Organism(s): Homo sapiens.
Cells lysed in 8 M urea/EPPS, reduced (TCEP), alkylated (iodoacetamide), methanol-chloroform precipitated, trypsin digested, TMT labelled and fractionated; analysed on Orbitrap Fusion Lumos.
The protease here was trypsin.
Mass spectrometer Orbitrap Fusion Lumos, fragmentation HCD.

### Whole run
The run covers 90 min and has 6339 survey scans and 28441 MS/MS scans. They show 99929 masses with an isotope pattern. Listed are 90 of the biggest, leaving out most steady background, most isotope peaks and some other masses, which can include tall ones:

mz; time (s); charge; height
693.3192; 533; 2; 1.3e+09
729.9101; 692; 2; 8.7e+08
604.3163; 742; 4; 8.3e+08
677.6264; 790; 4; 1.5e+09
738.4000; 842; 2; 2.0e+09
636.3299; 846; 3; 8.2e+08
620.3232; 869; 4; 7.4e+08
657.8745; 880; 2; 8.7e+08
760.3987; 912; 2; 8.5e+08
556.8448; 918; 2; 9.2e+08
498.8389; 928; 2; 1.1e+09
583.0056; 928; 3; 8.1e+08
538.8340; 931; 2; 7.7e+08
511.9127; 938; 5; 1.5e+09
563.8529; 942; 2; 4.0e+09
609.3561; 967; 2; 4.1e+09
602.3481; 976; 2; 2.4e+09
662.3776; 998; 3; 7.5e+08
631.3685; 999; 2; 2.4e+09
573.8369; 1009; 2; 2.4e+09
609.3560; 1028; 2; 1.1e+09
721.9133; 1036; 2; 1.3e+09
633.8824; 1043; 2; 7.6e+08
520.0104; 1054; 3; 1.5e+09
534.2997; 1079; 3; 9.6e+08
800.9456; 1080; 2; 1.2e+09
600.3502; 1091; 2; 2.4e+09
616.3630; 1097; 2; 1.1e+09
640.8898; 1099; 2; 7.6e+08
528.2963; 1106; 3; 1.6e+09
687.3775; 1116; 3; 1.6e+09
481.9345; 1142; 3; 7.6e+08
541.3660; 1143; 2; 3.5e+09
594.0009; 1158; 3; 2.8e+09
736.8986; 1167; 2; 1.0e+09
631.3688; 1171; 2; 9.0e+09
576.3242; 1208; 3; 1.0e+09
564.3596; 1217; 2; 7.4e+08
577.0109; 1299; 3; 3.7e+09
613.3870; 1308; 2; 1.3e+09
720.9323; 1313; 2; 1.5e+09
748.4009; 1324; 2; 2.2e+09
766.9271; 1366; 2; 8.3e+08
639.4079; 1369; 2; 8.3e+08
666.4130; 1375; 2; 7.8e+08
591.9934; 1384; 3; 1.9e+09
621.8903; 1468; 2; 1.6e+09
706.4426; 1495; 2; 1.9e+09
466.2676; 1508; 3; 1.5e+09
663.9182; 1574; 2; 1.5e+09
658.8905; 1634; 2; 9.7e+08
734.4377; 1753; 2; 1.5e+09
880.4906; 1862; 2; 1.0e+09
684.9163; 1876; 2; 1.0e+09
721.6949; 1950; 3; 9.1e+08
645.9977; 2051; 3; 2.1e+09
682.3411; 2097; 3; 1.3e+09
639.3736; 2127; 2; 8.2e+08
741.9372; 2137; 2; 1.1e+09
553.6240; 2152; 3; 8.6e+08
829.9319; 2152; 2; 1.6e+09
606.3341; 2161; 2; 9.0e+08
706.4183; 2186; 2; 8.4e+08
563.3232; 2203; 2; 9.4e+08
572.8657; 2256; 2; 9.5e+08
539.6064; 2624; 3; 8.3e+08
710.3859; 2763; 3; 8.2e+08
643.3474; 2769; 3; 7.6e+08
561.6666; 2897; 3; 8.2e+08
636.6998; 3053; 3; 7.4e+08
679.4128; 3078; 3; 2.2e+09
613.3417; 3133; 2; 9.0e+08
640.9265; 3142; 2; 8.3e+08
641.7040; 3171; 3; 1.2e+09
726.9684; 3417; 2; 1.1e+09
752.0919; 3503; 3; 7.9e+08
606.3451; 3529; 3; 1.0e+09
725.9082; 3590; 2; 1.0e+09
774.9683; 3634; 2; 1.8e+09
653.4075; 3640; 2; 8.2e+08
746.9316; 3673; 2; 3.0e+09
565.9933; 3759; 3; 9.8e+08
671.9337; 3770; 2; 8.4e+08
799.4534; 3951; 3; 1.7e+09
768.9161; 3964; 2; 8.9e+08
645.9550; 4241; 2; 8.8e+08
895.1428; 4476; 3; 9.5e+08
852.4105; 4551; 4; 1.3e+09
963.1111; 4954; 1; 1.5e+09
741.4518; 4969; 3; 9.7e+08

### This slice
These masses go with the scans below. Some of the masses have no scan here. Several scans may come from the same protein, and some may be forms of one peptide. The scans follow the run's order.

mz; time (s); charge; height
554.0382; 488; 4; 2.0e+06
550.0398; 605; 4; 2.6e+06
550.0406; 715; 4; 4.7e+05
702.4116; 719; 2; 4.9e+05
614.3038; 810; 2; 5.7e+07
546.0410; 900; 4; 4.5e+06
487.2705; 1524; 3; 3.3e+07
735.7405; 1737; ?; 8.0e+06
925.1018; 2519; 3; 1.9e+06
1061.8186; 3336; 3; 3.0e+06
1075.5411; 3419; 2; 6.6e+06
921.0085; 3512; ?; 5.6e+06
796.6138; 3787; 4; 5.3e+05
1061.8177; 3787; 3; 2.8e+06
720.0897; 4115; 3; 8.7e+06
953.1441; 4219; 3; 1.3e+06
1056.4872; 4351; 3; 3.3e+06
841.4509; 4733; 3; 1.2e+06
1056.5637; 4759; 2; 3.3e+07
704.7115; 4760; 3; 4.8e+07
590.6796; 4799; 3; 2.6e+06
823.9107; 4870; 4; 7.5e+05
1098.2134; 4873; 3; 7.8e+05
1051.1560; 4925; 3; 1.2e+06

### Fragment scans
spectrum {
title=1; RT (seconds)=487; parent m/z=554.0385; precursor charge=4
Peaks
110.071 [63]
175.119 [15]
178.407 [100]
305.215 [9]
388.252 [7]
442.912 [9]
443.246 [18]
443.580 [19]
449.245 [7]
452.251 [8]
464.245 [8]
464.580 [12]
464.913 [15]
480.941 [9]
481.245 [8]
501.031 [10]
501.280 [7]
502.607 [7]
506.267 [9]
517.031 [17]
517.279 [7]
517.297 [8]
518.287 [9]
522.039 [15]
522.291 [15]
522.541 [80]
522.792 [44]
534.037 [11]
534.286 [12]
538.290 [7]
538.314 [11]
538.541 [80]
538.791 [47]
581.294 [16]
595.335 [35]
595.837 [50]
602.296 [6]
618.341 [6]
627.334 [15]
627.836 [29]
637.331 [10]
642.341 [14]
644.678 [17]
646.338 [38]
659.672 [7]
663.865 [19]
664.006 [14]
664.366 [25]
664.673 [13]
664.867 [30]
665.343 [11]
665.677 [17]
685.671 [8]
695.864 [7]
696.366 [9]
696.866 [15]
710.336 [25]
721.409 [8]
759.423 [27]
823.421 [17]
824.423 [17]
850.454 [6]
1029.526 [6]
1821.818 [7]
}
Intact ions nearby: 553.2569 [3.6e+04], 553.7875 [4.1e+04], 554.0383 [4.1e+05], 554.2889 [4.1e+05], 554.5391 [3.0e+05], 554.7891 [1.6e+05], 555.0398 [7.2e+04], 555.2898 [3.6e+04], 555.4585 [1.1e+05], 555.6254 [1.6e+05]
Top candidate: [TMTpro]-M[Oxidation]EELHNQEM[Oxidation]QK[TMTpro]R [0.90]
Peak labels:
* 110.071 = imm H
* 595.837 = y7-CH4SO²⁺ isotope
* 646.338 = b3-CH4SO
* 595.335 = y7-CH4SO²⁺
* 664.867 = y8-CH4SO²⁺ 2nd isotope
* 759.423 = b4-CH4SO
* 710.336 = b3
* 664.366 = y8-CH4SO²⁺ isotope
* 663.865 = y8-CH4SO²⁺
* 824.423 = b4 isotope
* 823.421 = b4
* 581.294 = b2
* 627.334 = y7²⁺
* 175.119 = y1
* 464.913 = y8³⁺ 2nd isotope
* 464.580 = y8³⁺ isotope
* 696.366 = y8²⁺ isotope
* 305.215 = tag ion
* 452.251 = b1
* 464.245 = y8³⁺
* 517.297 = b2-CH4SO
* 695.864 = y8²⁺

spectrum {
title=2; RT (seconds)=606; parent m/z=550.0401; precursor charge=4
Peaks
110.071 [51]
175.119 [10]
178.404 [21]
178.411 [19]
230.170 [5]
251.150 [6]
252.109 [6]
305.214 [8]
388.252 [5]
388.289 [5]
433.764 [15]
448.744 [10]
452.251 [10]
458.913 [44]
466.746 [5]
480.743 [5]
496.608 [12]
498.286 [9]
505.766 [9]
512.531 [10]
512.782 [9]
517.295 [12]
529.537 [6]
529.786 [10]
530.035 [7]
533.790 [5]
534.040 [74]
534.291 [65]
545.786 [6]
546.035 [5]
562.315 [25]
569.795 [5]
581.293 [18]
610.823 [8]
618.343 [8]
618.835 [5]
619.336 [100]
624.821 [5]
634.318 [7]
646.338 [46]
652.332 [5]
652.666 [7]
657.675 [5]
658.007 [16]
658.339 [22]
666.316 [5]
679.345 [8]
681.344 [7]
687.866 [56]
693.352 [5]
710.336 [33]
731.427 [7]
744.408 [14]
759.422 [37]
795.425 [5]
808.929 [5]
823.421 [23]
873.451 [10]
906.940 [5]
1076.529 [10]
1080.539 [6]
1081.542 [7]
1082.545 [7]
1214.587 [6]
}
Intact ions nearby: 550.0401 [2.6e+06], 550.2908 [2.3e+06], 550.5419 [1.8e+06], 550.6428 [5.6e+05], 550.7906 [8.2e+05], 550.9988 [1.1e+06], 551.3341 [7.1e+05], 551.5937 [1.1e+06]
Compared with scan 1, this peptide measures about 15.99 Da lighter. The peaks in common include scan 1's b1, b2, b3, b4 and y1. Moved by the same mass, divided by the ion's charge: that scan's y7²⁺ to 619.336, y8²⁺ to 687.866, y8³⁺ to 458.913.
Top candidate: [TMTpro]-M[Oxidation]EELHNQEMQK[TMTpro]R [0.99]
Peak labels:
* 619.336 = y7²⁺
* 534.040 = precursor-CH4SO⁴⁺
* 534.291 = precursor-CH4SO⁴⁺ isotope
* 687.866 = y8²⁺
* 110.071 = imm H
* 646.338 = b3-CH4SO
* 458.913 = y8³⁺
* 759.422 = b4-CH4SO
* 710.336 = b3
* 562.315 = y6²⁺
* 823.421 = b4
* 581.293 = b2
* 433.764 = y4²⁺
* 744.408 = y9²⁺
* 496.608 = y9³⁺
* 517.295 = b2-CH4SO
* 452.251 = b1
* 175.119 = y1
* 873.451 = y11²⁺
* 498.286 = y5²⁺
* 610.823 = y7-NH3²⁺
* 305.214 = tag ion
* 545.786 = precursor-NH3⁴⁺
* 251.150 = internal-LH
* 252.109 = internal-HN
* 808.929 = y10²⁺
* 546.035 = precursor-NH3⁴⁺ isotope
* 666.316 = b8²⁺
* 480.743 = b5²⁺
* 795.425 = a4

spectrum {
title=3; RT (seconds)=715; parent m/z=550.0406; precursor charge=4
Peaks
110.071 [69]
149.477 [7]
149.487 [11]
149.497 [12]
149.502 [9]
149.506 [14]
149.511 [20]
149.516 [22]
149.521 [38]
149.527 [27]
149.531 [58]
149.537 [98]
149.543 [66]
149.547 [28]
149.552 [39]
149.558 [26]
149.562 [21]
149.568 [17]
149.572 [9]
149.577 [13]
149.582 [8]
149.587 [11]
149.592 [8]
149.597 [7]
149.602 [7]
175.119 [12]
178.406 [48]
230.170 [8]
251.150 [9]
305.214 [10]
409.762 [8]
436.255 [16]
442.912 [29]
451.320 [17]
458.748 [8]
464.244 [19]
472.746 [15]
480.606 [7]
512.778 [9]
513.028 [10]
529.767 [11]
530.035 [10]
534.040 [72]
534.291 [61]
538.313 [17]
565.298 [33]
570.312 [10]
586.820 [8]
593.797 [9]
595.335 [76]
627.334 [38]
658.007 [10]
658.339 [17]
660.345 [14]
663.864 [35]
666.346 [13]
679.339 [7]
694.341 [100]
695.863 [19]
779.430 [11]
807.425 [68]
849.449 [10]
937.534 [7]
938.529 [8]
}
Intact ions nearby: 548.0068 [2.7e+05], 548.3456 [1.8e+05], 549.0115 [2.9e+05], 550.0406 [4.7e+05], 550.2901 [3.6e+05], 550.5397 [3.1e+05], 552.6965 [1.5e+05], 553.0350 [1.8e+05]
Against scan 1, the neutral mass is about 15.99 Da lighter. Shared peaks include that scan's y1, y7²⁺, y8²⁺ and y8³⁺. Shifted by that mass: scan 1's b1 to 436.255, b2 to 565.298, b3 to 694.341, b4 to 807.425.
Top candidate: [TMTpro]-MEELHNQEM[Oxidation]QK[TMTpro]R [0.99]
Peak labels:
* 694.341 = b3
* 595.335 = y7-CH4SO²⁺
* 534.040 = precursor-CH4SO⁴⁺
* 110.071 = imm H
* 807.425 = b4
* 534.291 = precursor-CH4SO⁴⁺ isotope
* 627.334 = y7²⁺
* 663.864 = y8-CH4SO²⁺
* 565.298 = b2
* 695.863 = y8²⁺
* 464.244 = y8³⁺
* 538.313 = y6-CH4SO²⁺
* 436.255 = b1
* 472.746 = b5²⁺
* 666.346 = a3
* 175.119 = y1
* 529.767 = b6²⁺
* 779.430 = a4
* 305.214 = tag ion
* 570.312 = y6²⁺
* 593.797 = b7²⁺

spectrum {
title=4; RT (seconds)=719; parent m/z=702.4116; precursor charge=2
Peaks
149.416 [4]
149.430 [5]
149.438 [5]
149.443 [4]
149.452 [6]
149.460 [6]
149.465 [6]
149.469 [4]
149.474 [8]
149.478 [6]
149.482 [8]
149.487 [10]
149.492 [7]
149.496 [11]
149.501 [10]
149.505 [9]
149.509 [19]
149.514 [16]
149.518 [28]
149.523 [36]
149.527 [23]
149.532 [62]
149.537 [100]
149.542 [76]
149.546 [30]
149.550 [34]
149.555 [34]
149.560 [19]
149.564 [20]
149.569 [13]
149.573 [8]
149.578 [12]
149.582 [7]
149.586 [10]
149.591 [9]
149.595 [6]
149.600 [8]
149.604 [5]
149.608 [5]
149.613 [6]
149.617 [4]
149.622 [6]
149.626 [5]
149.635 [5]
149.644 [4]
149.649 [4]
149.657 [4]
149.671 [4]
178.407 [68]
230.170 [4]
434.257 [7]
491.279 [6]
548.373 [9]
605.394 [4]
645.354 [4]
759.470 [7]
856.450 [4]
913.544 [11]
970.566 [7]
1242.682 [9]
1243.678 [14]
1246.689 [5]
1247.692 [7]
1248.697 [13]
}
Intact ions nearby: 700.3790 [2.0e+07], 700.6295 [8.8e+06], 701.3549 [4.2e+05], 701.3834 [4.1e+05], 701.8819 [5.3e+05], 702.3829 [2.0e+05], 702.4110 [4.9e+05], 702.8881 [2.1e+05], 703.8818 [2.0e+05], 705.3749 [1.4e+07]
Top candidate: [TMTpro]-Q[Deamidated]GPGPGGPK[TMTpro] [0.60]
Peak labels:
* 913.544 = y7
* 548.373 = y2
* 970.566 = y8
* 759.470 = y5
* 434.257 = b1
* 491.279 = b2
* 856.450 = b7
* 605.394 = y3
* 645.354 = b4

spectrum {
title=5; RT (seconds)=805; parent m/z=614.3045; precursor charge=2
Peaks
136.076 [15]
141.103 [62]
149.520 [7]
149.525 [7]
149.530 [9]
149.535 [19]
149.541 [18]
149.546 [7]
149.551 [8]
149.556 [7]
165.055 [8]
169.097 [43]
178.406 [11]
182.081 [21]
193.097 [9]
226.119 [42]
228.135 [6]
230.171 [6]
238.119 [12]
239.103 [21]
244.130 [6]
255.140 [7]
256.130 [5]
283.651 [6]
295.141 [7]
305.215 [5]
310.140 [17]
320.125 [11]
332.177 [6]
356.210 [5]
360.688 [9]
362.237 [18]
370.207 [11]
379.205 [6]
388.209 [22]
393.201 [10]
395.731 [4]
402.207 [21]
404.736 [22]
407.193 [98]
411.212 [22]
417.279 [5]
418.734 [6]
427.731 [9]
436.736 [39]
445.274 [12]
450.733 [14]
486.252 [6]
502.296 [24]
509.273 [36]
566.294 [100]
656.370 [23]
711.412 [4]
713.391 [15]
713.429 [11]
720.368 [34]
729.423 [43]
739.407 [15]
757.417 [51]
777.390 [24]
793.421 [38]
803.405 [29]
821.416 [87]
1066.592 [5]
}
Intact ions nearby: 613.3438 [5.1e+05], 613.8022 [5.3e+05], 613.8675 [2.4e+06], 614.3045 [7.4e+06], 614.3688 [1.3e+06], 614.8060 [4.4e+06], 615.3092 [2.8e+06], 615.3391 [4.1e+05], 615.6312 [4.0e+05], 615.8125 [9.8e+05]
Top candidate: [TMTpro]-GM[Oxidation]GPGTPAGY [0.99]
Peak labels:
* 566.294 = b3
* 407.193 = y4
* 821.416 = b6
* 757.417 = b6-CH4SO
* 226.119 = internal-PAG
* 793.421 = a6
* 509.273 = b2
* 720.368 = b5
* 803.405 = b6-H2O
* 502.296 = b3-CH4SO
* 656.370 = b5-CH4SO
* 239.103 = y2
* 182.081 = y1
* 362.237 = b1
* 310.140 = y3
* 136.076 = imm Y
* 238.119 = internal-PGT-H2O
* 445.274 = b2-CH4SO
* 305.215 = tag ion
* 256.130 = internal-PGT

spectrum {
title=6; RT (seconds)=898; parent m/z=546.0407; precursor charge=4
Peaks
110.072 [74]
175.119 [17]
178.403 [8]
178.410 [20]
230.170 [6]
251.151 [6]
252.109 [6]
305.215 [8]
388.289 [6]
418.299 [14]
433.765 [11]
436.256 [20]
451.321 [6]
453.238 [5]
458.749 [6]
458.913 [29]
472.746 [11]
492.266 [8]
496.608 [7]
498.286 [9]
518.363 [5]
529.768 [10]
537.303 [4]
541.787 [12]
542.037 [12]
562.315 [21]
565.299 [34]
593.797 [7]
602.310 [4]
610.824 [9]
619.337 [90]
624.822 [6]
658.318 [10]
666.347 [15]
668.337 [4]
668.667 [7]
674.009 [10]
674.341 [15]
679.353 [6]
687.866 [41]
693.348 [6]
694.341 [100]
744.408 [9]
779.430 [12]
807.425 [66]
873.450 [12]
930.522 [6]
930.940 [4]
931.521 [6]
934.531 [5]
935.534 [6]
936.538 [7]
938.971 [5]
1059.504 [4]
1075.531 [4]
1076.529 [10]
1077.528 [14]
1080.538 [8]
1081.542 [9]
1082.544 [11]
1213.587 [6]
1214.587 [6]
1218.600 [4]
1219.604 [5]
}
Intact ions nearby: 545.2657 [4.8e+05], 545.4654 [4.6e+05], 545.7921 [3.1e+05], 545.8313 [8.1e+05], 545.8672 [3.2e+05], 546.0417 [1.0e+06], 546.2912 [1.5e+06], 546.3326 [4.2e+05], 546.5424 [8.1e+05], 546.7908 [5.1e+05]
Against scan 2, this peptide measures about 16.00 Da lighter. The peaks in common include scan 2's y5²⁺, y6²⁺, y7²⁺, y8²⁺, y8³⁺, y9²⁺, y9³⁺ and y11²⁺. Moved by the same mass, divided by the ion's charge: scan 2's b1 to 436.256, b2 to 565.299, b3 to 694.341, b4 to 807.425, b5²⁺ to 472.746.
Top candidate: [TMTpro]-MEELHNQEMQK[TMTpro]R [0.99]
Peak labels:
* 694.341 = b3
* 619.337 = y7²⁺
* 110.072 = imm H
* 807.425 = b4
* 687.866 = y8²⁺
* 565.299 = b2
* 458.913 = y8³⁺
* 562.315 = y6²⁺
* 436.256 = b1
* 175.119 = y1
* 666.347 = a3
* 779.430 = a4
* 541.787 = precursor-NH3⁴⁺
* 873.450 = y11²⁺
* 542.037 = precursor-NH3⁴⁺ isotope
* 433.765 = y4²⁺
* 472.746 = b5²⁺
* 529.768 = b6²⁺
* 658.318 = b8²⁺
* 498.286 = y5²⁺
* 610.824 = y7-NH3²⁺
* 744.408 = y9²⁺
* 305.215 = tag ion
* 593.797 = b7²⁺
* 496.608 = y9³⁺
* 252.109 = internal-HN
* 679.353 = y8-NH3²⁺
* 251.151 = internal-LH
* 537.303 = a2

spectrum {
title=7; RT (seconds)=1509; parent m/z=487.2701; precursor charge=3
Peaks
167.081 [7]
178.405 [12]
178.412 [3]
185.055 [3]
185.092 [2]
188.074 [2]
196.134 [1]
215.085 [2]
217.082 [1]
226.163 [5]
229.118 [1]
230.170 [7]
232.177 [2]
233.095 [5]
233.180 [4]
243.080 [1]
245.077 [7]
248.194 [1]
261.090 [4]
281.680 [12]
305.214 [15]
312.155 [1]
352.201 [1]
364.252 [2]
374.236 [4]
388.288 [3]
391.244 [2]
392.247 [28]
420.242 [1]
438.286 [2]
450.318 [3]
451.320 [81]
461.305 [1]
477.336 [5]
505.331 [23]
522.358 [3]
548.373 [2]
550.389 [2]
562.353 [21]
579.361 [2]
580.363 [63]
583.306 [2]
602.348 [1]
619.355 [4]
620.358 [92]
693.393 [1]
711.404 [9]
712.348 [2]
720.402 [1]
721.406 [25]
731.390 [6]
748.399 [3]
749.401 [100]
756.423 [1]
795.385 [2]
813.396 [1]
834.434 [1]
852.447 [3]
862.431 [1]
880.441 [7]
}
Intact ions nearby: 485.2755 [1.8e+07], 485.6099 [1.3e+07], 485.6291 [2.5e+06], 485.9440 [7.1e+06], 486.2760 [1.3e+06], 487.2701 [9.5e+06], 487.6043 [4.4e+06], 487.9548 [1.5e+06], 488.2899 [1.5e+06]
Top candidate: [TMTpro]-SLDEMEK[TMTpro] [0.99]
Peak labels:
* 749.401 = b4
* 620.358 = b3
* 451.320 = y1
* 580.363 = y2
* 392.247 = b1
* 721.406 = a4
* 505.331 = b2
* 562.353 = y2-H2O
* 305.214 = tag ion
* 281.680 = y2-H2O²⁺
* 711.404 = y3
* 880.441 = b5
* 245.077 = internal-DE
* 731.390 = b4-H2O
* 226.163 = y1²⁺
* 233.095 = internal-EM-CO
* 477.336 = a2
* 261.090 = internal-EM
* 852.447 = a5
* 364.252 = a1
* 217.082 = internal-DE-CO
* 243.080 = internal-EM-H2O
* 229.118 = internal-LD
* 862.431 = b5-H2O
* 602.348 = b3-H2O
* 693.393 = y3-H2O

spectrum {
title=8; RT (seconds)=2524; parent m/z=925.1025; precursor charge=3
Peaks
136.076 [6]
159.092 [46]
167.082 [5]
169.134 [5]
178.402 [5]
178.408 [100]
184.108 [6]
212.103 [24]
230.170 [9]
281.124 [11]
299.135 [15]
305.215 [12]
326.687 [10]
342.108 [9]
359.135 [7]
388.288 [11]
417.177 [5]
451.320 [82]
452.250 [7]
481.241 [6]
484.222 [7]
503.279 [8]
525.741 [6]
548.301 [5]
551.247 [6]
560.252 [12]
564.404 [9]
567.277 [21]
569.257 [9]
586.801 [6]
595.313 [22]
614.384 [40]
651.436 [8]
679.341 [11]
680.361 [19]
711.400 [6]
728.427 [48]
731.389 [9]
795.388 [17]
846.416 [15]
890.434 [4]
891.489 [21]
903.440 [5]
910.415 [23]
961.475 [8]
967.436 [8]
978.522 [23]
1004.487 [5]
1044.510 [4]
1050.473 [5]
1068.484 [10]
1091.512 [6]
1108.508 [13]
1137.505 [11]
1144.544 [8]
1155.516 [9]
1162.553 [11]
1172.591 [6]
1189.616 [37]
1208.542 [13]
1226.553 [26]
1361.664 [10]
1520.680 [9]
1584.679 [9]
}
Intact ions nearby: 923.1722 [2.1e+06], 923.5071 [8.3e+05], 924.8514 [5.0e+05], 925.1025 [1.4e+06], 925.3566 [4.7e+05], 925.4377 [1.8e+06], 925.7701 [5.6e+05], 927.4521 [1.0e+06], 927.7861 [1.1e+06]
Top candidate: [TMTpro]-M[Oxidation]DIDDGTSAWGDPNSYNYK[TMTpro] [0.99]
Peak labels:
* 451.320 = y1
* 728.427 = y3
* 159.092 = imm W
* 614.384 = y2
* 1189.616 = y7
* 1226.553 = b9
* 212.103 = internal-PN
* 978.522 = y5
* 910.415 = b5
* 595.313 = y7²⁺
* 891.489 = y4
* 567.277 = b2
* 680.361 = b3
* 795.388 = b4
* 846.416 = b5-CH4SO
* 299.135 = internal-PNS
* 1208.542 = b9-H2O
* 305.215 = tag ion
* 1137.505 = b8-H2O
* 281.124 = internal-PNS-H2O
* 1162.553 = b9-CH4SO
* 1361.664 = y9
* 1068.484 = b7
* 731.389 = b4-CH4SO
* 1584.679 = b12
* 1155.516 = b8
* 1520.680 = b12-CH4SO
* 967.436 = b6
* 503.279 = b2-CH4SO
* 452.250 = b1
* 359.135 = internal-WGD
* 1172.591 = y7-NH3
* 1091.512 = b8-CH4SO
* 586.801 = y7-NH3²⁺
* 711.400 = y3-NH3
* 184.108 = internal-PN-CO
* 136.076 = imm Y
* 903.440 = b6-CH4SO
* 1004.487 = b7-CH4SO
* 1050.473 = b7-H2O

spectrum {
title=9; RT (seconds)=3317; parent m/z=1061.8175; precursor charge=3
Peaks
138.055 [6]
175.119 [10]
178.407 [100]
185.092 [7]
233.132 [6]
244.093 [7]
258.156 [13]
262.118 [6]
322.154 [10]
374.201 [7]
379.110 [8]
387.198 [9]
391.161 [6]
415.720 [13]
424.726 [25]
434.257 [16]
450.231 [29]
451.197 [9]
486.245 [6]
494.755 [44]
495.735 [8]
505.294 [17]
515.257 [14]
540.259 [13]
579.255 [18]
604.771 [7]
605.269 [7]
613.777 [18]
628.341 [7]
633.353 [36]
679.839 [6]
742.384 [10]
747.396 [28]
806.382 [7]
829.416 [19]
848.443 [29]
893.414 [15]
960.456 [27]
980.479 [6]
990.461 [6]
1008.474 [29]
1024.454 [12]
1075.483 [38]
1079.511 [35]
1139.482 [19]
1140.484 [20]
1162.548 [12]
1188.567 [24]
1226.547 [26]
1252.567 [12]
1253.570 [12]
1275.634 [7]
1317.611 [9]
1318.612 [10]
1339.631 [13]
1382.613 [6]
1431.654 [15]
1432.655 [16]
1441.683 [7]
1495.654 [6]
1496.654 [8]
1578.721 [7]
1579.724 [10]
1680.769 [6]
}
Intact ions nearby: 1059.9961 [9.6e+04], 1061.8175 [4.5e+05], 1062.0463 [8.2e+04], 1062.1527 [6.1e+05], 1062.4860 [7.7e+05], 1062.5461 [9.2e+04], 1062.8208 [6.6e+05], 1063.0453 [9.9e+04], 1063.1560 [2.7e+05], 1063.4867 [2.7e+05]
Top candidate: [TMTpro]-EAQNTC[Carbamidomethyl]AM[Oxidation]LTTFNEIDMSNIQEM[Oxidation]R [0.99]
Peak labels:
* 1075.483 = y9-CH4SO
* 633.353 = b3
* 1079.511 = b7
* 1008.474 = b6
* 848.443 = b5
* 747.396 = b4
* 960.456 = y8-CH4SO
* 1226.547 = b8
* 1188.567 = y10-CH4SO
* 1140.484 = y9 isotope
* 1139.482 = y9
* 829.416 = y7-CH4SO
* 579.255 = y4
* 505.294 = b2
* 1432.655 = y12-CH4SO isotope
* 434.257 = b1
* 1431.654 = y12-CH4SO
* 893.414 = y7
* 515.257 = y4-CH4SO
* 1339.631 = b9
* 258.156 = y2-CH4SO
* 1024.454 = y8
* 1253.570 = y10 isotope
* 1162.548 = b8-CH4SO
* 1252.567 = y10
* 175.119 = y1
* 1579.724 = y13-CH4SO isotope
* 742.384 = y6-CH4SO
* 322.154 = y2
* 1318.612 = y11-CH4SO isotope
* 1317.611 = y11-CH4SO
* 451.197 = y3
* 387.198 = y3-CH4SO
* 379.110 = internal-C[Carbamidomethyl]AM[Oxidation]
* 1496.654 = y12 isotope
* 628.341 = y5-CH4SO
* 806.382 = y6
* 1578.721 = y13-CH4SO
* 1275.634 = b9-CH4SO
* 391.161 = internal-FNE
* 980.479 = a6
* 990.461 = b6-H2O
* 1495.654 = y12

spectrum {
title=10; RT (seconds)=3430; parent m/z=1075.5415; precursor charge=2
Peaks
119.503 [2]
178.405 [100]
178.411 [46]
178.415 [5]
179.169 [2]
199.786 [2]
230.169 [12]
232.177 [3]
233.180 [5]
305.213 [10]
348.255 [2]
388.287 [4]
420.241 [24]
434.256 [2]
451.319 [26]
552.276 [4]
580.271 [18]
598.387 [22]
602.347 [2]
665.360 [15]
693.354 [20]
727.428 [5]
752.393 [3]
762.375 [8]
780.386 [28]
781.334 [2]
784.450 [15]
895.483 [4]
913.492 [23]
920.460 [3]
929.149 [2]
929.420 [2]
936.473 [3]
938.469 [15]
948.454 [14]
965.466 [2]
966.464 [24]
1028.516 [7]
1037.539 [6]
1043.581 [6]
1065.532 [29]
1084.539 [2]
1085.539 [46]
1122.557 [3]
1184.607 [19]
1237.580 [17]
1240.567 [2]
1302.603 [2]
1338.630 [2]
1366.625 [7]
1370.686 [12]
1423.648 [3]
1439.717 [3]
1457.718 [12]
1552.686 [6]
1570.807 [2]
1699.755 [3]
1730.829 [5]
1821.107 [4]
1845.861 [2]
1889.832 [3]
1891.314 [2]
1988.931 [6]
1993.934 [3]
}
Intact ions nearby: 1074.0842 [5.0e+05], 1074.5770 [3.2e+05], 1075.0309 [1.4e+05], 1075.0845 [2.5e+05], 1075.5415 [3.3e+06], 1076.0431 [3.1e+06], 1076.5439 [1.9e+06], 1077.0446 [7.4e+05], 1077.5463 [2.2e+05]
Top candidate: [TMTpro]-DC[Carbamidomethyl]ISWVGDEGEFK[TMTpro] [0.99]
Peak labels:
* 1085.539 = y7
* 1065.532 = b6
* 780.386 = b4
* 451.319 = y1
* 966.464 = b5
* 420.241 = b1
* 913.492 = y5
* 598.387 = y2
* 693.354 = b3
* 1184.607 = y8
* 580.271 = b2
* 1237.580 = b8
* 938.469 = a5
* 665.360 = a3
* 784.450 = y4
* 948.454 = b5-H2O
* 1457.718 = y10
* 1370.686 = y9
* 305.213 = tag ion
* 762.375 = b4-H2O
* 1028.516 = y6
* 1366.625 = b9
* 1037.539 = a6
* 1552.686 = b11
* 727.428 = y3
* 1730.829 = y12
* 895.483 = y5-H2O
* 552.276 = a2
* 1423.648 = b10
* 1699.755 = b12
* 752.393 = a4
* 1122.557 = b7
* 1439.717 = y10-H2O
* 1570.807 = y11
* 1338.630 = a9

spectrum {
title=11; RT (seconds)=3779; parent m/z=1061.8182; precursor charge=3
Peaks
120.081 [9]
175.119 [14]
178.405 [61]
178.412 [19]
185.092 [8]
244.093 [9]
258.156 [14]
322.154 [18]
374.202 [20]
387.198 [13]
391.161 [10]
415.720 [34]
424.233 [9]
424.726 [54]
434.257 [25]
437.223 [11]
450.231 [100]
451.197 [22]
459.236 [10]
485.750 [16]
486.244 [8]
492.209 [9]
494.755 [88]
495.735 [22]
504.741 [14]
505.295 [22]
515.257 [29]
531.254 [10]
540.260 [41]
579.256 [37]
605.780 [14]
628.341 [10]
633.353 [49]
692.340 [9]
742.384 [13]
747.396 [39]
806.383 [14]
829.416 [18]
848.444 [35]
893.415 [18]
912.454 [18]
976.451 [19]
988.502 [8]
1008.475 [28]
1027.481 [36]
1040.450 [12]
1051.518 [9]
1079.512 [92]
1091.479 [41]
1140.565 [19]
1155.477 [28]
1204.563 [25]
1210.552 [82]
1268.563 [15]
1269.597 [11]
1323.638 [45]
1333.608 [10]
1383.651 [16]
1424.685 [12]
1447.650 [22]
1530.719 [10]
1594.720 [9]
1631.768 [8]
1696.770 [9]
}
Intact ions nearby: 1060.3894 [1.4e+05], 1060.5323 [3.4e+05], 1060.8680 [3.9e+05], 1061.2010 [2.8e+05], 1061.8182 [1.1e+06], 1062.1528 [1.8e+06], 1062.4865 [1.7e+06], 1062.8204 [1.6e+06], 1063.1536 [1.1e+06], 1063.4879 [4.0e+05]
The same precursor as scan 9, but 8 min later. A modification may sit on another residue here, which would move the fragments between the two sites. Shared peaks include that scan's b6, b7, y1, y2, y3, y4, y6 and y7.
Top candidate: [TMTpro]-EAQNTC[Carbamidomethyl]AMLTTFNEIDM[Oxidation]SNIQEM[Oxidation]R [0.99]
Peak labels:
* 1079.512 = b7
* 1210.552 = b8
* 633.353 = b3
* 1323.638 = b9
* 1091.479 = y9-CH4SO
* 747.396 = b4
* 579.256 = y4
* 848.444 = b5
* 515.257 = y4-CH4SO
* 1155.477 = y9
* 1008.475 = b6
* 1204.563 = y10-CH4SO
* 434.257 = b1
* 451.197 = y3
* 1447.650 = y12-CH4SO
* 505.295 = b2
* 976.451 = y8-CH4SO
* 829.416 = y7-CH4SO
* 322.154 = y2
* 893.415 = y7
* 1268.563 = y10
* 258.156 = y2-CH4SO
* 806.383 = y6
* 175.119 = y1
* 742.384 = y6-CH4SO
* 387.198 = y3-CH4SO
* 1424.685 = b10
* 1040.450 = y8
* 628.341 = y5-CH4SO
* 391.161 = internal-FNE
* 1333.608 = y11-CH4SO
* 1051.518 = a7
* 120.081 = imm F
* 244.093 = internal-NE
* 692.340 = y5
* 1594.720 = y13-CH4SO
* 492.209 = internal-TFNE

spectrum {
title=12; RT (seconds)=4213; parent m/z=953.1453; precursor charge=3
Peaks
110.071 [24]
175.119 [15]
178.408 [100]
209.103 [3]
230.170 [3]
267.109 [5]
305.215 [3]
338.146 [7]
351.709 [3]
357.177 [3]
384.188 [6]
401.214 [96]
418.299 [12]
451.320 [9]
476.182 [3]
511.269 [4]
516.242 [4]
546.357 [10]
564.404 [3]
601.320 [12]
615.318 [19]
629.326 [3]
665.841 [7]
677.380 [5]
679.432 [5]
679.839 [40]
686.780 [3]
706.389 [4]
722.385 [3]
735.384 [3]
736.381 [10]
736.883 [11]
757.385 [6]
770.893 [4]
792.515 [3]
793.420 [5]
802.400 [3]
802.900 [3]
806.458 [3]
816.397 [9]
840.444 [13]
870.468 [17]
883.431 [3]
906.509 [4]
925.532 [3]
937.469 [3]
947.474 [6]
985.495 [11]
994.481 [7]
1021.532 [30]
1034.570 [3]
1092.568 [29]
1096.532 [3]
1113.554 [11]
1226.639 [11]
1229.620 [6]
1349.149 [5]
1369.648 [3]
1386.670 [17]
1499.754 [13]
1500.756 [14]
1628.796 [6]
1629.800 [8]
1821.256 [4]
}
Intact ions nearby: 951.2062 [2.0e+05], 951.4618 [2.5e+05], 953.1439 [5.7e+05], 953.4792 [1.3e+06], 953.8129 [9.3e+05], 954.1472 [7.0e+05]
Top candidate: [TMTpro]-LQC[Carbamidomethyl]SLDAHEIC[Carbamidomethyl]LQDIQLDPER [0.99]
Peak labels:
* 401.214 = y3
* 679.839 = b9²⁺
* 1021.532 = b6
* 1092.568 = b7
* 110.071 = imm H
* 615.318 = b8²⁺
* 1386.670 = y11
* 870.468 = y7
* 175.119 = y1
* 1500.756 = y12 isotope
* 1499.754 = y12
* 418.299 = b1
* 1113.554 = y9
* 736.883 = b10²⁺ isotope
* 1226.639 = y10
* 985.495 = y8
* 546.357 = b2
* 736.381 = b10²⁺
* 816.397 = b11²⁺
* 1629.800 = y13 isotope
* 994.481 = b14²⁺
* 338.146 = internal-AHE
* 1628.796 = y13
* 757.385 = y6
* 384.188 = y3-NH3
* 947.474 = precursor-NH3³⁺
* 1229.620 = b8
* 267.109 = internal-HE
* 793.420 = b4
* 706.389 = b3
* 906.509 = b5
* 516.242 = y4
* 629.326 = y5
* 209.103 = internal-AH
* 883.431 = y14²⁺
* 305.215 = tag ion
* 1369.648 = y11-NH3
* 1096.532 = y9-NH3
* 476.182 = internal-C[Carbamidomethyl]SLD
* 357.177 = internal-LQD

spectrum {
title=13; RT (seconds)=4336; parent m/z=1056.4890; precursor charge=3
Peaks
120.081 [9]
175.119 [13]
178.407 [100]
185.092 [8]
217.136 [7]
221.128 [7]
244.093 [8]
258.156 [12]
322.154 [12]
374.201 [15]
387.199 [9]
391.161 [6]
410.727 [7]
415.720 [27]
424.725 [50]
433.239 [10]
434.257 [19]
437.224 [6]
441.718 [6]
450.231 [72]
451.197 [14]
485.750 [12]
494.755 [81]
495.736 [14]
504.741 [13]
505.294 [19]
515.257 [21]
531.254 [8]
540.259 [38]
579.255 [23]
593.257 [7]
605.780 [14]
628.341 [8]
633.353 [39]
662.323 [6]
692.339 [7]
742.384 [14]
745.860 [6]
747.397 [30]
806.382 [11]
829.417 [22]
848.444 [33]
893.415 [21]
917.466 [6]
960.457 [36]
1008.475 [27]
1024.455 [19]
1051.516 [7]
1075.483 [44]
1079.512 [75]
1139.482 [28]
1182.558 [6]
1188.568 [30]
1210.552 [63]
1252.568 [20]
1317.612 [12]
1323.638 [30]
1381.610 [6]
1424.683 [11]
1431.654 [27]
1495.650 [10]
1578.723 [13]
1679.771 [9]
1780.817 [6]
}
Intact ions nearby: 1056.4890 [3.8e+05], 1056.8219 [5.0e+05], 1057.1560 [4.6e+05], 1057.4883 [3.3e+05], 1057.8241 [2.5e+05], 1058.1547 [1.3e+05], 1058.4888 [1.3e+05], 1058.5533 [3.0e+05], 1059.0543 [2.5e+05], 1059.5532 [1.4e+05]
Compared with scan 9, the neutral mass is about 15.99 Da lighter. Recurring here: scan 9's y3, y4, y6, y7, y8, y9, y10 and y12. Moved by the same mass: that scan's b8 to 1210.552, b9 to 1323.638.
Top candidate: [TMTpro]-EAQNTC[Carbamidomethyl]AMLTTFNEIDMSNIQEM[Oxidation]R [0.99]
Peak labels:
* 1079.512 = b7
* 1210.552 = b8
* 1075.483 = y9-CH4SO
* 633.353 = b3
* 960.457 = y8-CH4SO
* 848.444 = b5
* 747.397 = b4
* 1188.568 = y10-CH4SO
* 1323.638 = b9
* 1139.482 = y9
* 1008.475 = b6
* 1431.654 = y12-CH4SO
* 579.255 = y4
* 829.417 = y7-CH4SO
* 893.415 = y7
* 515.257 = y4-CH4SO
* 1252.568 = y10
* 505.294 = b2
* 434.257 = b1
* 1024.455 = y8
* 742.384 = y6-CH4SO
* 451.197 = y3
* 1578.723 = y13-CH4SO
* 175.119 = y1
* 1317.612 = y11-CH4SO
* 322.154 = y2
* 258.156 = y2-CH4SO
* 1424.683 = b10
* 806.382 = y6
* 1495.650 = y12
* 120.081 = imm F
* 387.199 = y3-CH4SO
* 1679.771 = y14-CH4SO
* 628.341 = y5-CH4SO
* 692.339 = y5
* 1051.516 = a7
* 1780.817 = y15-CH4SO
* 1182.558 = a8
* 1381.610 = y11
* 391.161 = internal-FNE

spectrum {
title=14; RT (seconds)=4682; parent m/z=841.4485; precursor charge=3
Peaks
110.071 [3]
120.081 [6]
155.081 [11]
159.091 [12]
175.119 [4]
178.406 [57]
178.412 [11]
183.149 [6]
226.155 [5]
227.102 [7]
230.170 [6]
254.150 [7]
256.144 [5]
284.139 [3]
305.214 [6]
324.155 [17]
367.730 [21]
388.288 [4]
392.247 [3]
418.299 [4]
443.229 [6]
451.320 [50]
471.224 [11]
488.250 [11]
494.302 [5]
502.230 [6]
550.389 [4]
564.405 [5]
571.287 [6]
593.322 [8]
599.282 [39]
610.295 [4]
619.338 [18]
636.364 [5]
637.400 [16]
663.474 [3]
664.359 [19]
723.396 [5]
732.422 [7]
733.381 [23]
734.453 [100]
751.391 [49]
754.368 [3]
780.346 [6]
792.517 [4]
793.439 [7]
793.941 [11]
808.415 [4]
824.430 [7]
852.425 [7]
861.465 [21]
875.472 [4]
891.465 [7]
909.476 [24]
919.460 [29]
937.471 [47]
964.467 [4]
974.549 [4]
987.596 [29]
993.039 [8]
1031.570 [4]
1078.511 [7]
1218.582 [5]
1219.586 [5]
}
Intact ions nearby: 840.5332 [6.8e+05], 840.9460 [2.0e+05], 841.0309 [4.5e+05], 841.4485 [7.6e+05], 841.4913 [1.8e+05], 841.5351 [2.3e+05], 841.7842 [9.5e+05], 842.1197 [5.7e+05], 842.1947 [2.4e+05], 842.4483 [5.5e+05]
Top candidate: [TMTpro]-SSNASWPPEFQPGVPWK[TMTpro] [0.99]
Peak labels:
* 734.453 = y3
* 451.320 = y1
* 751.391 = b5
* 937.471 = b6
* 599.282 = internal-PPEFQ
* 919.460 = b6-H2O
* 987.596 = y6
* 909.476 = a6
* 733.381 = b5-H2O
* 367.730 = y3²⁺
* 664.359 = b4
* 324.155 = internal-PPE
* 637.400 = y2
* 159.091 = imm W
* 793.941 = y11²⁺ isotope
* 155.081 = internal-PG
* 471.224 = internal-PPEF
* 593.322 = b3
* 254.150 = internal-PGV
* 227.102 = internal-PE
* 793.439 = y11²⁺
* 305.214 = tag ion
* 502.230 = internal-PEFQ
* 120.081 = imm F
* 256.144 = internal-WP-CO
* 723.396 = a5
* 636.364 = a4
* 494.302 = y6²⁺
* 392.247 = b1
* 284.139 = internal-WP

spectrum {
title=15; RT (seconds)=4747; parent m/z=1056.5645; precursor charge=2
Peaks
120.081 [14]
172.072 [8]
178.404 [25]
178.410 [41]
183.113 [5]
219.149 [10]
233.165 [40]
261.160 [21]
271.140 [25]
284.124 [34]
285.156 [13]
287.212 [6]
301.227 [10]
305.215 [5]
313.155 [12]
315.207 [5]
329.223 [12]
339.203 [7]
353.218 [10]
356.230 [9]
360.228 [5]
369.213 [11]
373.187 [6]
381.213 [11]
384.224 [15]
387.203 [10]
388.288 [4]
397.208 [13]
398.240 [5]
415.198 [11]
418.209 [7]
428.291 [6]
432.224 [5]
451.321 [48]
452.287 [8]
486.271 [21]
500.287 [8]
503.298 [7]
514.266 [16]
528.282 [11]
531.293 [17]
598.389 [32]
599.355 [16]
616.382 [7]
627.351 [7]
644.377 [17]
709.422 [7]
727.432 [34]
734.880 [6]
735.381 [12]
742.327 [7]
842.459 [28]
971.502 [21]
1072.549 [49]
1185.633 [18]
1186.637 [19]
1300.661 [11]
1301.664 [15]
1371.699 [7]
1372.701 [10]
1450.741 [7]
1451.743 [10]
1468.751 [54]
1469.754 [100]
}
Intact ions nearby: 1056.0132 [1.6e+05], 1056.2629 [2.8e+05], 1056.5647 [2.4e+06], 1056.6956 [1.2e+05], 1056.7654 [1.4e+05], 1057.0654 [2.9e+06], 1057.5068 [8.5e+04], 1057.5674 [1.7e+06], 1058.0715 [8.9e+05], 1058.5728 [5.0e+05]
Top candidate: LFVGNLPADITEDEFK[TMTpro] [0.99]
Peak labels:
* 1468.751 = y10
* 1072.549 = y6
* 451.321 = y1
* 233.165 = a2
* 284.124 = internal-PAD
* 727.432 = y3
* 598.389 = y2
* 842.459 = y4
* 271.140 = internal-VGN
* 971.502 = y5
* 261.160 = b2
* 1186.637 = y7 isotope
* 1185.633 = y7
* 644.377 = b6
* 531.293 = b5
* 514.266 = b5-NH3
* 1301.664 = y8 isotope
* 384.224 = internal-VGNL
* 120.081 = imm F
* 285.156 = internal-GNL
* 397.208 = internal-LPAD
* 1300.661 = y8
* 1372.701 = y9 isotope
* 1451.743 = y10-H2O isotope
* 172.072 = internal-GN
* 418.209 = internal-FVGN
* 1450.741 = y10-H2O
* 709.422 = y3-H2O
* 627.351 = b6-NH3
* 503.298 = a5
* 1371.699 = y9
* 616.382 = a6
* 734.880 = y10²⁺
* 360.228 = b3
* 305.215 = tag ion

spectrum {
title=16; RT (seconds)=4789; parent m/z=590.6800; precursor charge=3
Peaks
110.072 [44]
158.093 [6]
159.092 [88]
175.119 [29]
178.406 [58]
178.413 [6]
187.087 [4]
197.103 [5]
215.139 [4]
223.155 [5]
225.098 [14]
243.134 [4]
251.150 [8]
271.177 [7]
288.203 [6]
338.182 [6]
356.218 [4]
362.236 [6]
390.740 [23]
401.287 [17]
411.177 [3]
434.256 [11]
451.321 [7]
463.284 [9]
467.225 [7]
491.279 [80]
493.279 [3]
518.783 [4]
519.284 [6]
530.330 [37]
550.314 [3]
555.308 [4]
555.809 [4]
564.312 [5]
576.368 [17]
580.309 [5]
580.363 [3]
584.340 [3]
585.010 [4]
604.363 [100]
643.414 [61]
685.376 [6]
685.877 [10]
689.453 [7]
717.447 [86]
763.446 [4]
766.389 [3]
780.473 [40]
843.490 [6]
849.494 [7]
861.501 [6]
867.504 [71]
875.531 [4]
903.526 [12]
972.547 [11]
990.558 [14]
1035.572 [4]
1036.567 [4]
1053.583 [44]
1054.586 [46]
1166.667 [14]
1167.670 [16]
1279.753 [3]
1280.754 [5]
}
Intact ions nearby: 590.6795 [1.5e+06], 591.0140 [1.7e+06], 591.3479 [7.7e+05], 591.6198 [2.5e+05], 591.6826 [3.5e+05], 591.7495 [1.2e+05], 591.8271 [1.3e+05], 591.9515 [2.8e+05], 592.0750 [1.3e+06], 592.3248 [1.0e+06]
Top candidate: [TMTpro]-GEILWSHLELLR [0.99]
Peak labels:
* 604.363 = b3
* 159.092 = imm W
* 717.447 = b4
* 491.279 = b2
* 867.504 = y7
* 643.414 = y5
* 1054.586 = y8 isotope
* 1053.583 = y8
* 110.072 = imm H
* 780.473 = y6
* 530.330 = y4
* 175.119 = y1
* 390.740 = y6²⁺
* 401.287 = y3
* 576.368 = a3
* 1167.670 = y9 isotope
* 225.098 = internal-SH
* 1166.667 = y9
* 990.558 = b6
* 903.526 = b5
* 972.547 = b6-H2O
* 434.256 = y7²⁺
* 463.284 = a2
* 251.150 = internal-HL
* 689.453 = a4
* 849.494 = y7-H2O
* 271.177 = y2-NH3
* 467.225 = internal-SHLE
* 362.236 = b1
* 338.182 = internal-SHL
* 685.376 = b9²⁺
* 158.093 = y1-NH3
* 288.203 = y2
* 223.155 = internal-HL-CO
* 197.103 = internal-SH-CO
* 1280.754 = y10 isotope
* 564.312 = b7²⁺
* 243.134 = internal-EI
* 875.531 = a5
* 1036.567 = y8-NH3
* 356.218 = internal-EIL
* 518.783 = y8-NH3²⁺
* 1035.572 = y8-H2O
* 763.446 = y6-NH3
* 555.809 = b7-H2O²⁺ isotope
* 585.010 = precursor-NH3³⁺
* 215.139 = internal-EI-CO
* 555.308 = b7-H2O²⁺
* 411.177 = internal-WSH
* 1279.753 = y10
* 493.279 = internal-HLEL

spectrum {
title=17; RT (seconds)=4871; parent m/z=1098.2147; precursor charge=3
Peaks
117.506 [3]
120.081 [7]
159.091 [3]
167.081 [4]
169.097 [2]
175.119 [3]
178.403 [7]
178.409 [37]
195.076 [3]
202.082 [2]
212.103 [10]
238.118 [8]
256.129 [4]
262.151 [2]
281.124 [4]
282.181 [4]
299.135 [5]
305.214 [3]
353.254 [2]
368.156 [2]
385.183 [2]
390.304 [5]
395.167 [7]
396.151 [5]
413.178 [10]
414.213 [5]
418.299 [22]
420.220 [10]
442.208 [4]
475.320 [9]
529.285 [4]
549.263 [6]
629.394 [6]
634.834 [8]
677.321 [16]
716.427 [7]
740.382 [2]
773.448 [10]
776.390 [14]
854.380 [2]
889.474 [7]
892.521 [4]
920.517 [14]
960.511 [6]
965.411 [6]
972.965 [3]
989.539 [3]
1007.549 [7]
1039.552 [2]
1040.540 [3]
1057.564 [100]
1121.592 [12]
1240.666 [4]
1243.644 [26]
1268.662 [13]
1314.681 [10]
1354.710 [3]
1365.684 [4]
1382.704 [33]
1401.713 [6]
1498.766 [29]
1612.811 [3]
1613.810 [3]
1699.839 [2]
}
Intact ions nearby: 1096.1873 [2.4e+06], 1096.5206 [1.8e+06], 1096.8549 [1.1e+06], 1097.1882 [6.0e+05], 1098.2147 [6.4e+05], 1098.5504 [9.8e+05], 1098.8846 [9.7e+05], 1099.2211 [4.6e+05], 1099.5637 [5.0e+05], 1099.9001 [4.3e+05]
Top candidate: [TMTpro]-IGPGSGFSNFNPNSNPSAWPALVQEGTSR [0.99]
Peak labels:
* 1057.564 = y10
* 1382.704 = b11
* 1498.766 = y14
* 1243.644 = y11
* 418.299 = b1
* 677.321 = y6
* 776.390 = y7
* 920.517 = b7
* 1268.662 = b10
* 1121.592 = b9
* 420.220 = y4
* 413.178 = internal-NPNS
* 1314.681 = y12
* 773.448 = b6
* 212.103 = internal-NP
* 475.320 = b2
* 238.118 = internal-PSA-H2O
* 120.081 = imm F
* 716.427 = b5
* 1007.549 = b8
* 889.474 = y8
* 549.263 = y5
* 1401.713 = y13
* 960.511 = y9
* 629.394 = b4
* 390.304 = a1
* 299.135 = internal-PNS
* 256.129 = internal-PSA
* 281.124 = internal-PNS-H2O
* 1240.666 = a10
* 442.208 = internal-PSAW
* 282.181 = internal-PAL
* 529.285 = y10²⁺
* 892.521 = a7
* 1365.684 = b11-NH3
* 1040.540 = y10-NH3
* 1354.710 = a11
* 1613.810 = y15 isotope
* 159.091 = imm W
* 1612.811 = y15
* 305.214 = tag ion
* 989.539 = b8-H2O
* 175.119 = y1
* 1039.552 = y10-H2O
* 202.082 = internal-SN
* 169.097 = internal-PA
* 1699.839 = y16
* 262.151 = y2

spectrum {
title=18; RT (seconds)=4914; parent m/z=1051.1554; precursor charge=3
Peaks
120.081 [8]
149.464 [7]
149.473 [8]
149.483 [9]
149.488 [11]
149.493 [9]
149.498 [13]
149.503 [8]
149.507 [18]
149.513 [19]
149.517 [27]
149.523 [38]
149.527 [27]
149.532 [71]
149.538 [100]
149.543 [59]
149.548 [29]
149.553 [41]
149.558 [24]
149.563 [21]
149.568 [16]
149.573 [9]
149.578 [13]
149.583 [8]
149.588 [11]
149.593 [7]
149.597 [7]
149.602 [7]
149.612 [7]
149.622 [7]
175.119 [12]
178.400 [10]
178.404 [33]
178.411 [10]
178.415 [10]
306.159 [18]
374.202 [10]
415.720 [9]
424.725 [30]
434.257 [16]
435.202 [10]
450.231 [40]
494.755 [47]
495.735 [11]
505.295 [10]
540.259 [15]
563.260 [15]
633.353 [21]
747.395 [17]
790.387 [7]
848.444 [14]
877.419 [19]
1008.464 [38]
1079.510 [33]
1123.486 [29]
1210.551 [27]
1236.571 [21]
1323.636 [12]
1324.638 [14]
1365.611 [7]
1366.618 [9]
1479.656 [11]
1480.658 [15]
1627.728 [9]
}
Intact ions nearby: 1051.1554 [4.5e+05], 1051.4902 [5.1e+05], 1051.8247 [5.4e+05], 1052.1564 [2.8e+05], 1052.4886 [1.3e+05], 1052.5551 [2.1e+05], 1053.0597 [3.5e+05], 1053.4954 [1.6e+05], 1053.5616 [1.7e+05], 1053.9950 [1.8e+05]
Relative to scan 13, the neutral mass is about 16.00 Da lighter. Recurring here: that scan's b2, b3, b4, b5, b7, b8, b9 and y1. Moved by the same mass: that scan's y2 to 306.159, y3 to 435.202, y4 to 563.260, y6 to 790.387, y7 to 877.419.
Top candidate: [TMTpro]-EAQNTC[Carbamidomethyl]AMLTTFNEIDMSNIQEMR [0.99]
Peak labels:
* 1079.510 = b7
* 1123.486 = y9
* 1210.551 = b8
* 1236.571 = y10
* 633.353 = b3
* 877.419 = y7
* 306.159 = y2
* 747.395 = b4
* 434.257 = b1
* 563.260 = y4
* 1480.658 = y12 isotope
* 848.444 = b5
* 1324.638 = b9 isotope
* 1323.636 = b9
* 175.119 = y1
* 1479.656 = y12
* 505.295 = b2
* 435.202 = y3
* 1366.618 = y11 isotope
* 120.081 = imm F
* 1365.611 = y11
* 790.387 = y6

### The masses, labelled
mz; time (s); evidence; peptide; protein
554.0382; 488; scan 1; [TMTpro]-M[Oxidation]EELHNQEM[Oxidation]QK[TMTpro]R; SFPQ
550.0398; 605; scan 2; [TMTpro]-M[Oxidation]EELHNQEMQK[TMTpro]R; SFPQ
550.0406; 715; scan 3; [TMTpro]-MEELHNQEM[Oxidation]QK[TMTpro]R; SFPQ
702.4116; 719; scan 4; [TMTpro]-Q[Deamidated]GPGPGGPK[TMTpro] (uncertain); SFPQ, if the peptide is right
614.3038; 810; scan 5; [TMTpro]-GM[Oxidation]GPGTPAGY; SFPQ
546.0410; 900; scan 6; [TMTpro]-MEELHNQEMQK[TMTpro]R; SFPQ
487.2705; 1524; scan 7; [TMTpro]-SLDEMEK[TMTpro]; SFPQ
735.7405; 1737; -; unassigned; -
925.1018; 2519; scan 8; [TMTpro]-M[Oxidation]DIDDGTSAWGDPNSYNYK[TMTpro]; TNRC6B
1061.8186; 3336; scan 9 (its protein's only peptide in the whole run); [TMTpro]-EAQNTC[Carbamidomethyl]AM[Oxidation]LTTFNEIDMSNIQEM[Oxidation]R; DLST (rests on one peptide)
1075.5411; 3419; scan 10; [TMTpro]-DC[Carbamidomethyl]ISWVGDEGEFK[TMTpro]; GABPA
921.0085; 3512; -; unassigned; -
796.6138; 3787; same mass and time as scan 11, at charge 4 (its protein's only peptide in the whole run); [TMTpro]-EAQNTC[Carbamidomethyl]AMLTTFNEIDM[Oxidation]SNIQEM[Oxidation]R; DLST (rests on one peptide)
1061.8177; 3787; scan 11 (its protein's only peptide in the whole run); [TMTpro]-EAQNTC[Carbamidomethyl]AMLTTFNEIDM[Oxidation]SNIQEM[Oxidation]R; DLST (rests on one peptide)
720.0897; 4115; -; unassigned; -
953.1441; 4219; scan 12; [TMTpro]-LQC[Carbamidomethyl]SLDAHEIC[Carbamidomethyl]LQDIQLDPER; GABPA
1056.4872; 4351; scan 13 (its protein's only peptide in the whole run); [TMTpro]-EAQNTC[Carbamidomethyl]AMLTTFNEIDMSNIQEM[Oxidation]R; DLST (rests on one peptide)
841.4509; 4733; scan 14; [TMTpro]-SSNASWPPEFQPGVPWK[TMTpro]; TNRC6B
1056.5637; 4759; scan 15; LFVGNLPADITEDEFK[TMTpro]; SFPQ
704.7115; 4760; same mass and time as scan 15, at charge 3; LFVGNLPADITEDEFK[TMTpro]; SFPQ
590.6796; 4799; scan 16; [TMTpro]-GEILWSHLELLR; GABPA
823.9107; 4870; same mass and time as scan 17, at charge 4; [TMTpro]-IGPGSGFSNFNPNSNPSAWPALVQEGTSR; TNRC6B
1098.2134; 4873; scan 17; [TMTpro]-IGPGSGFSNFNPNSNPSAWPALVQEGTSR; TNRC6B
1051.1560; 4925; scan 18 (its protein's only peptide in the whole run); [TMTpro]-EAQNTC[Carbamidomethyl]AMLTTFNEIDMSNIQEMR; DLST (rests on one peptide)

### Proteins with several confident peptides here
- Scans 1, 2, 3, 5, 6, 7 and 15: 4 peptides of Splicing factor, proline- and glutamine-rich (SFPQ, P23246). These scans cover residues 299-314, 496-502, 549-560 and 682-691 of its 707 residues. Scan 4 may belong here too.
- Scans 8, 14 and 17: 3 peptides of Trinucleotide repeat-containing gene 6B protein (TNRC6B, Q9UPQ9). These scans cover residues 293-321, 887-905 and 1471-1487 of its 1833 residues.
- Scans 10, 12 and 16: 3 peptides of GA-binding protein alpha chain (GABPA, Q06546). These scans cover residues 59-79, 237-248 and 337-349 of its 454 residues.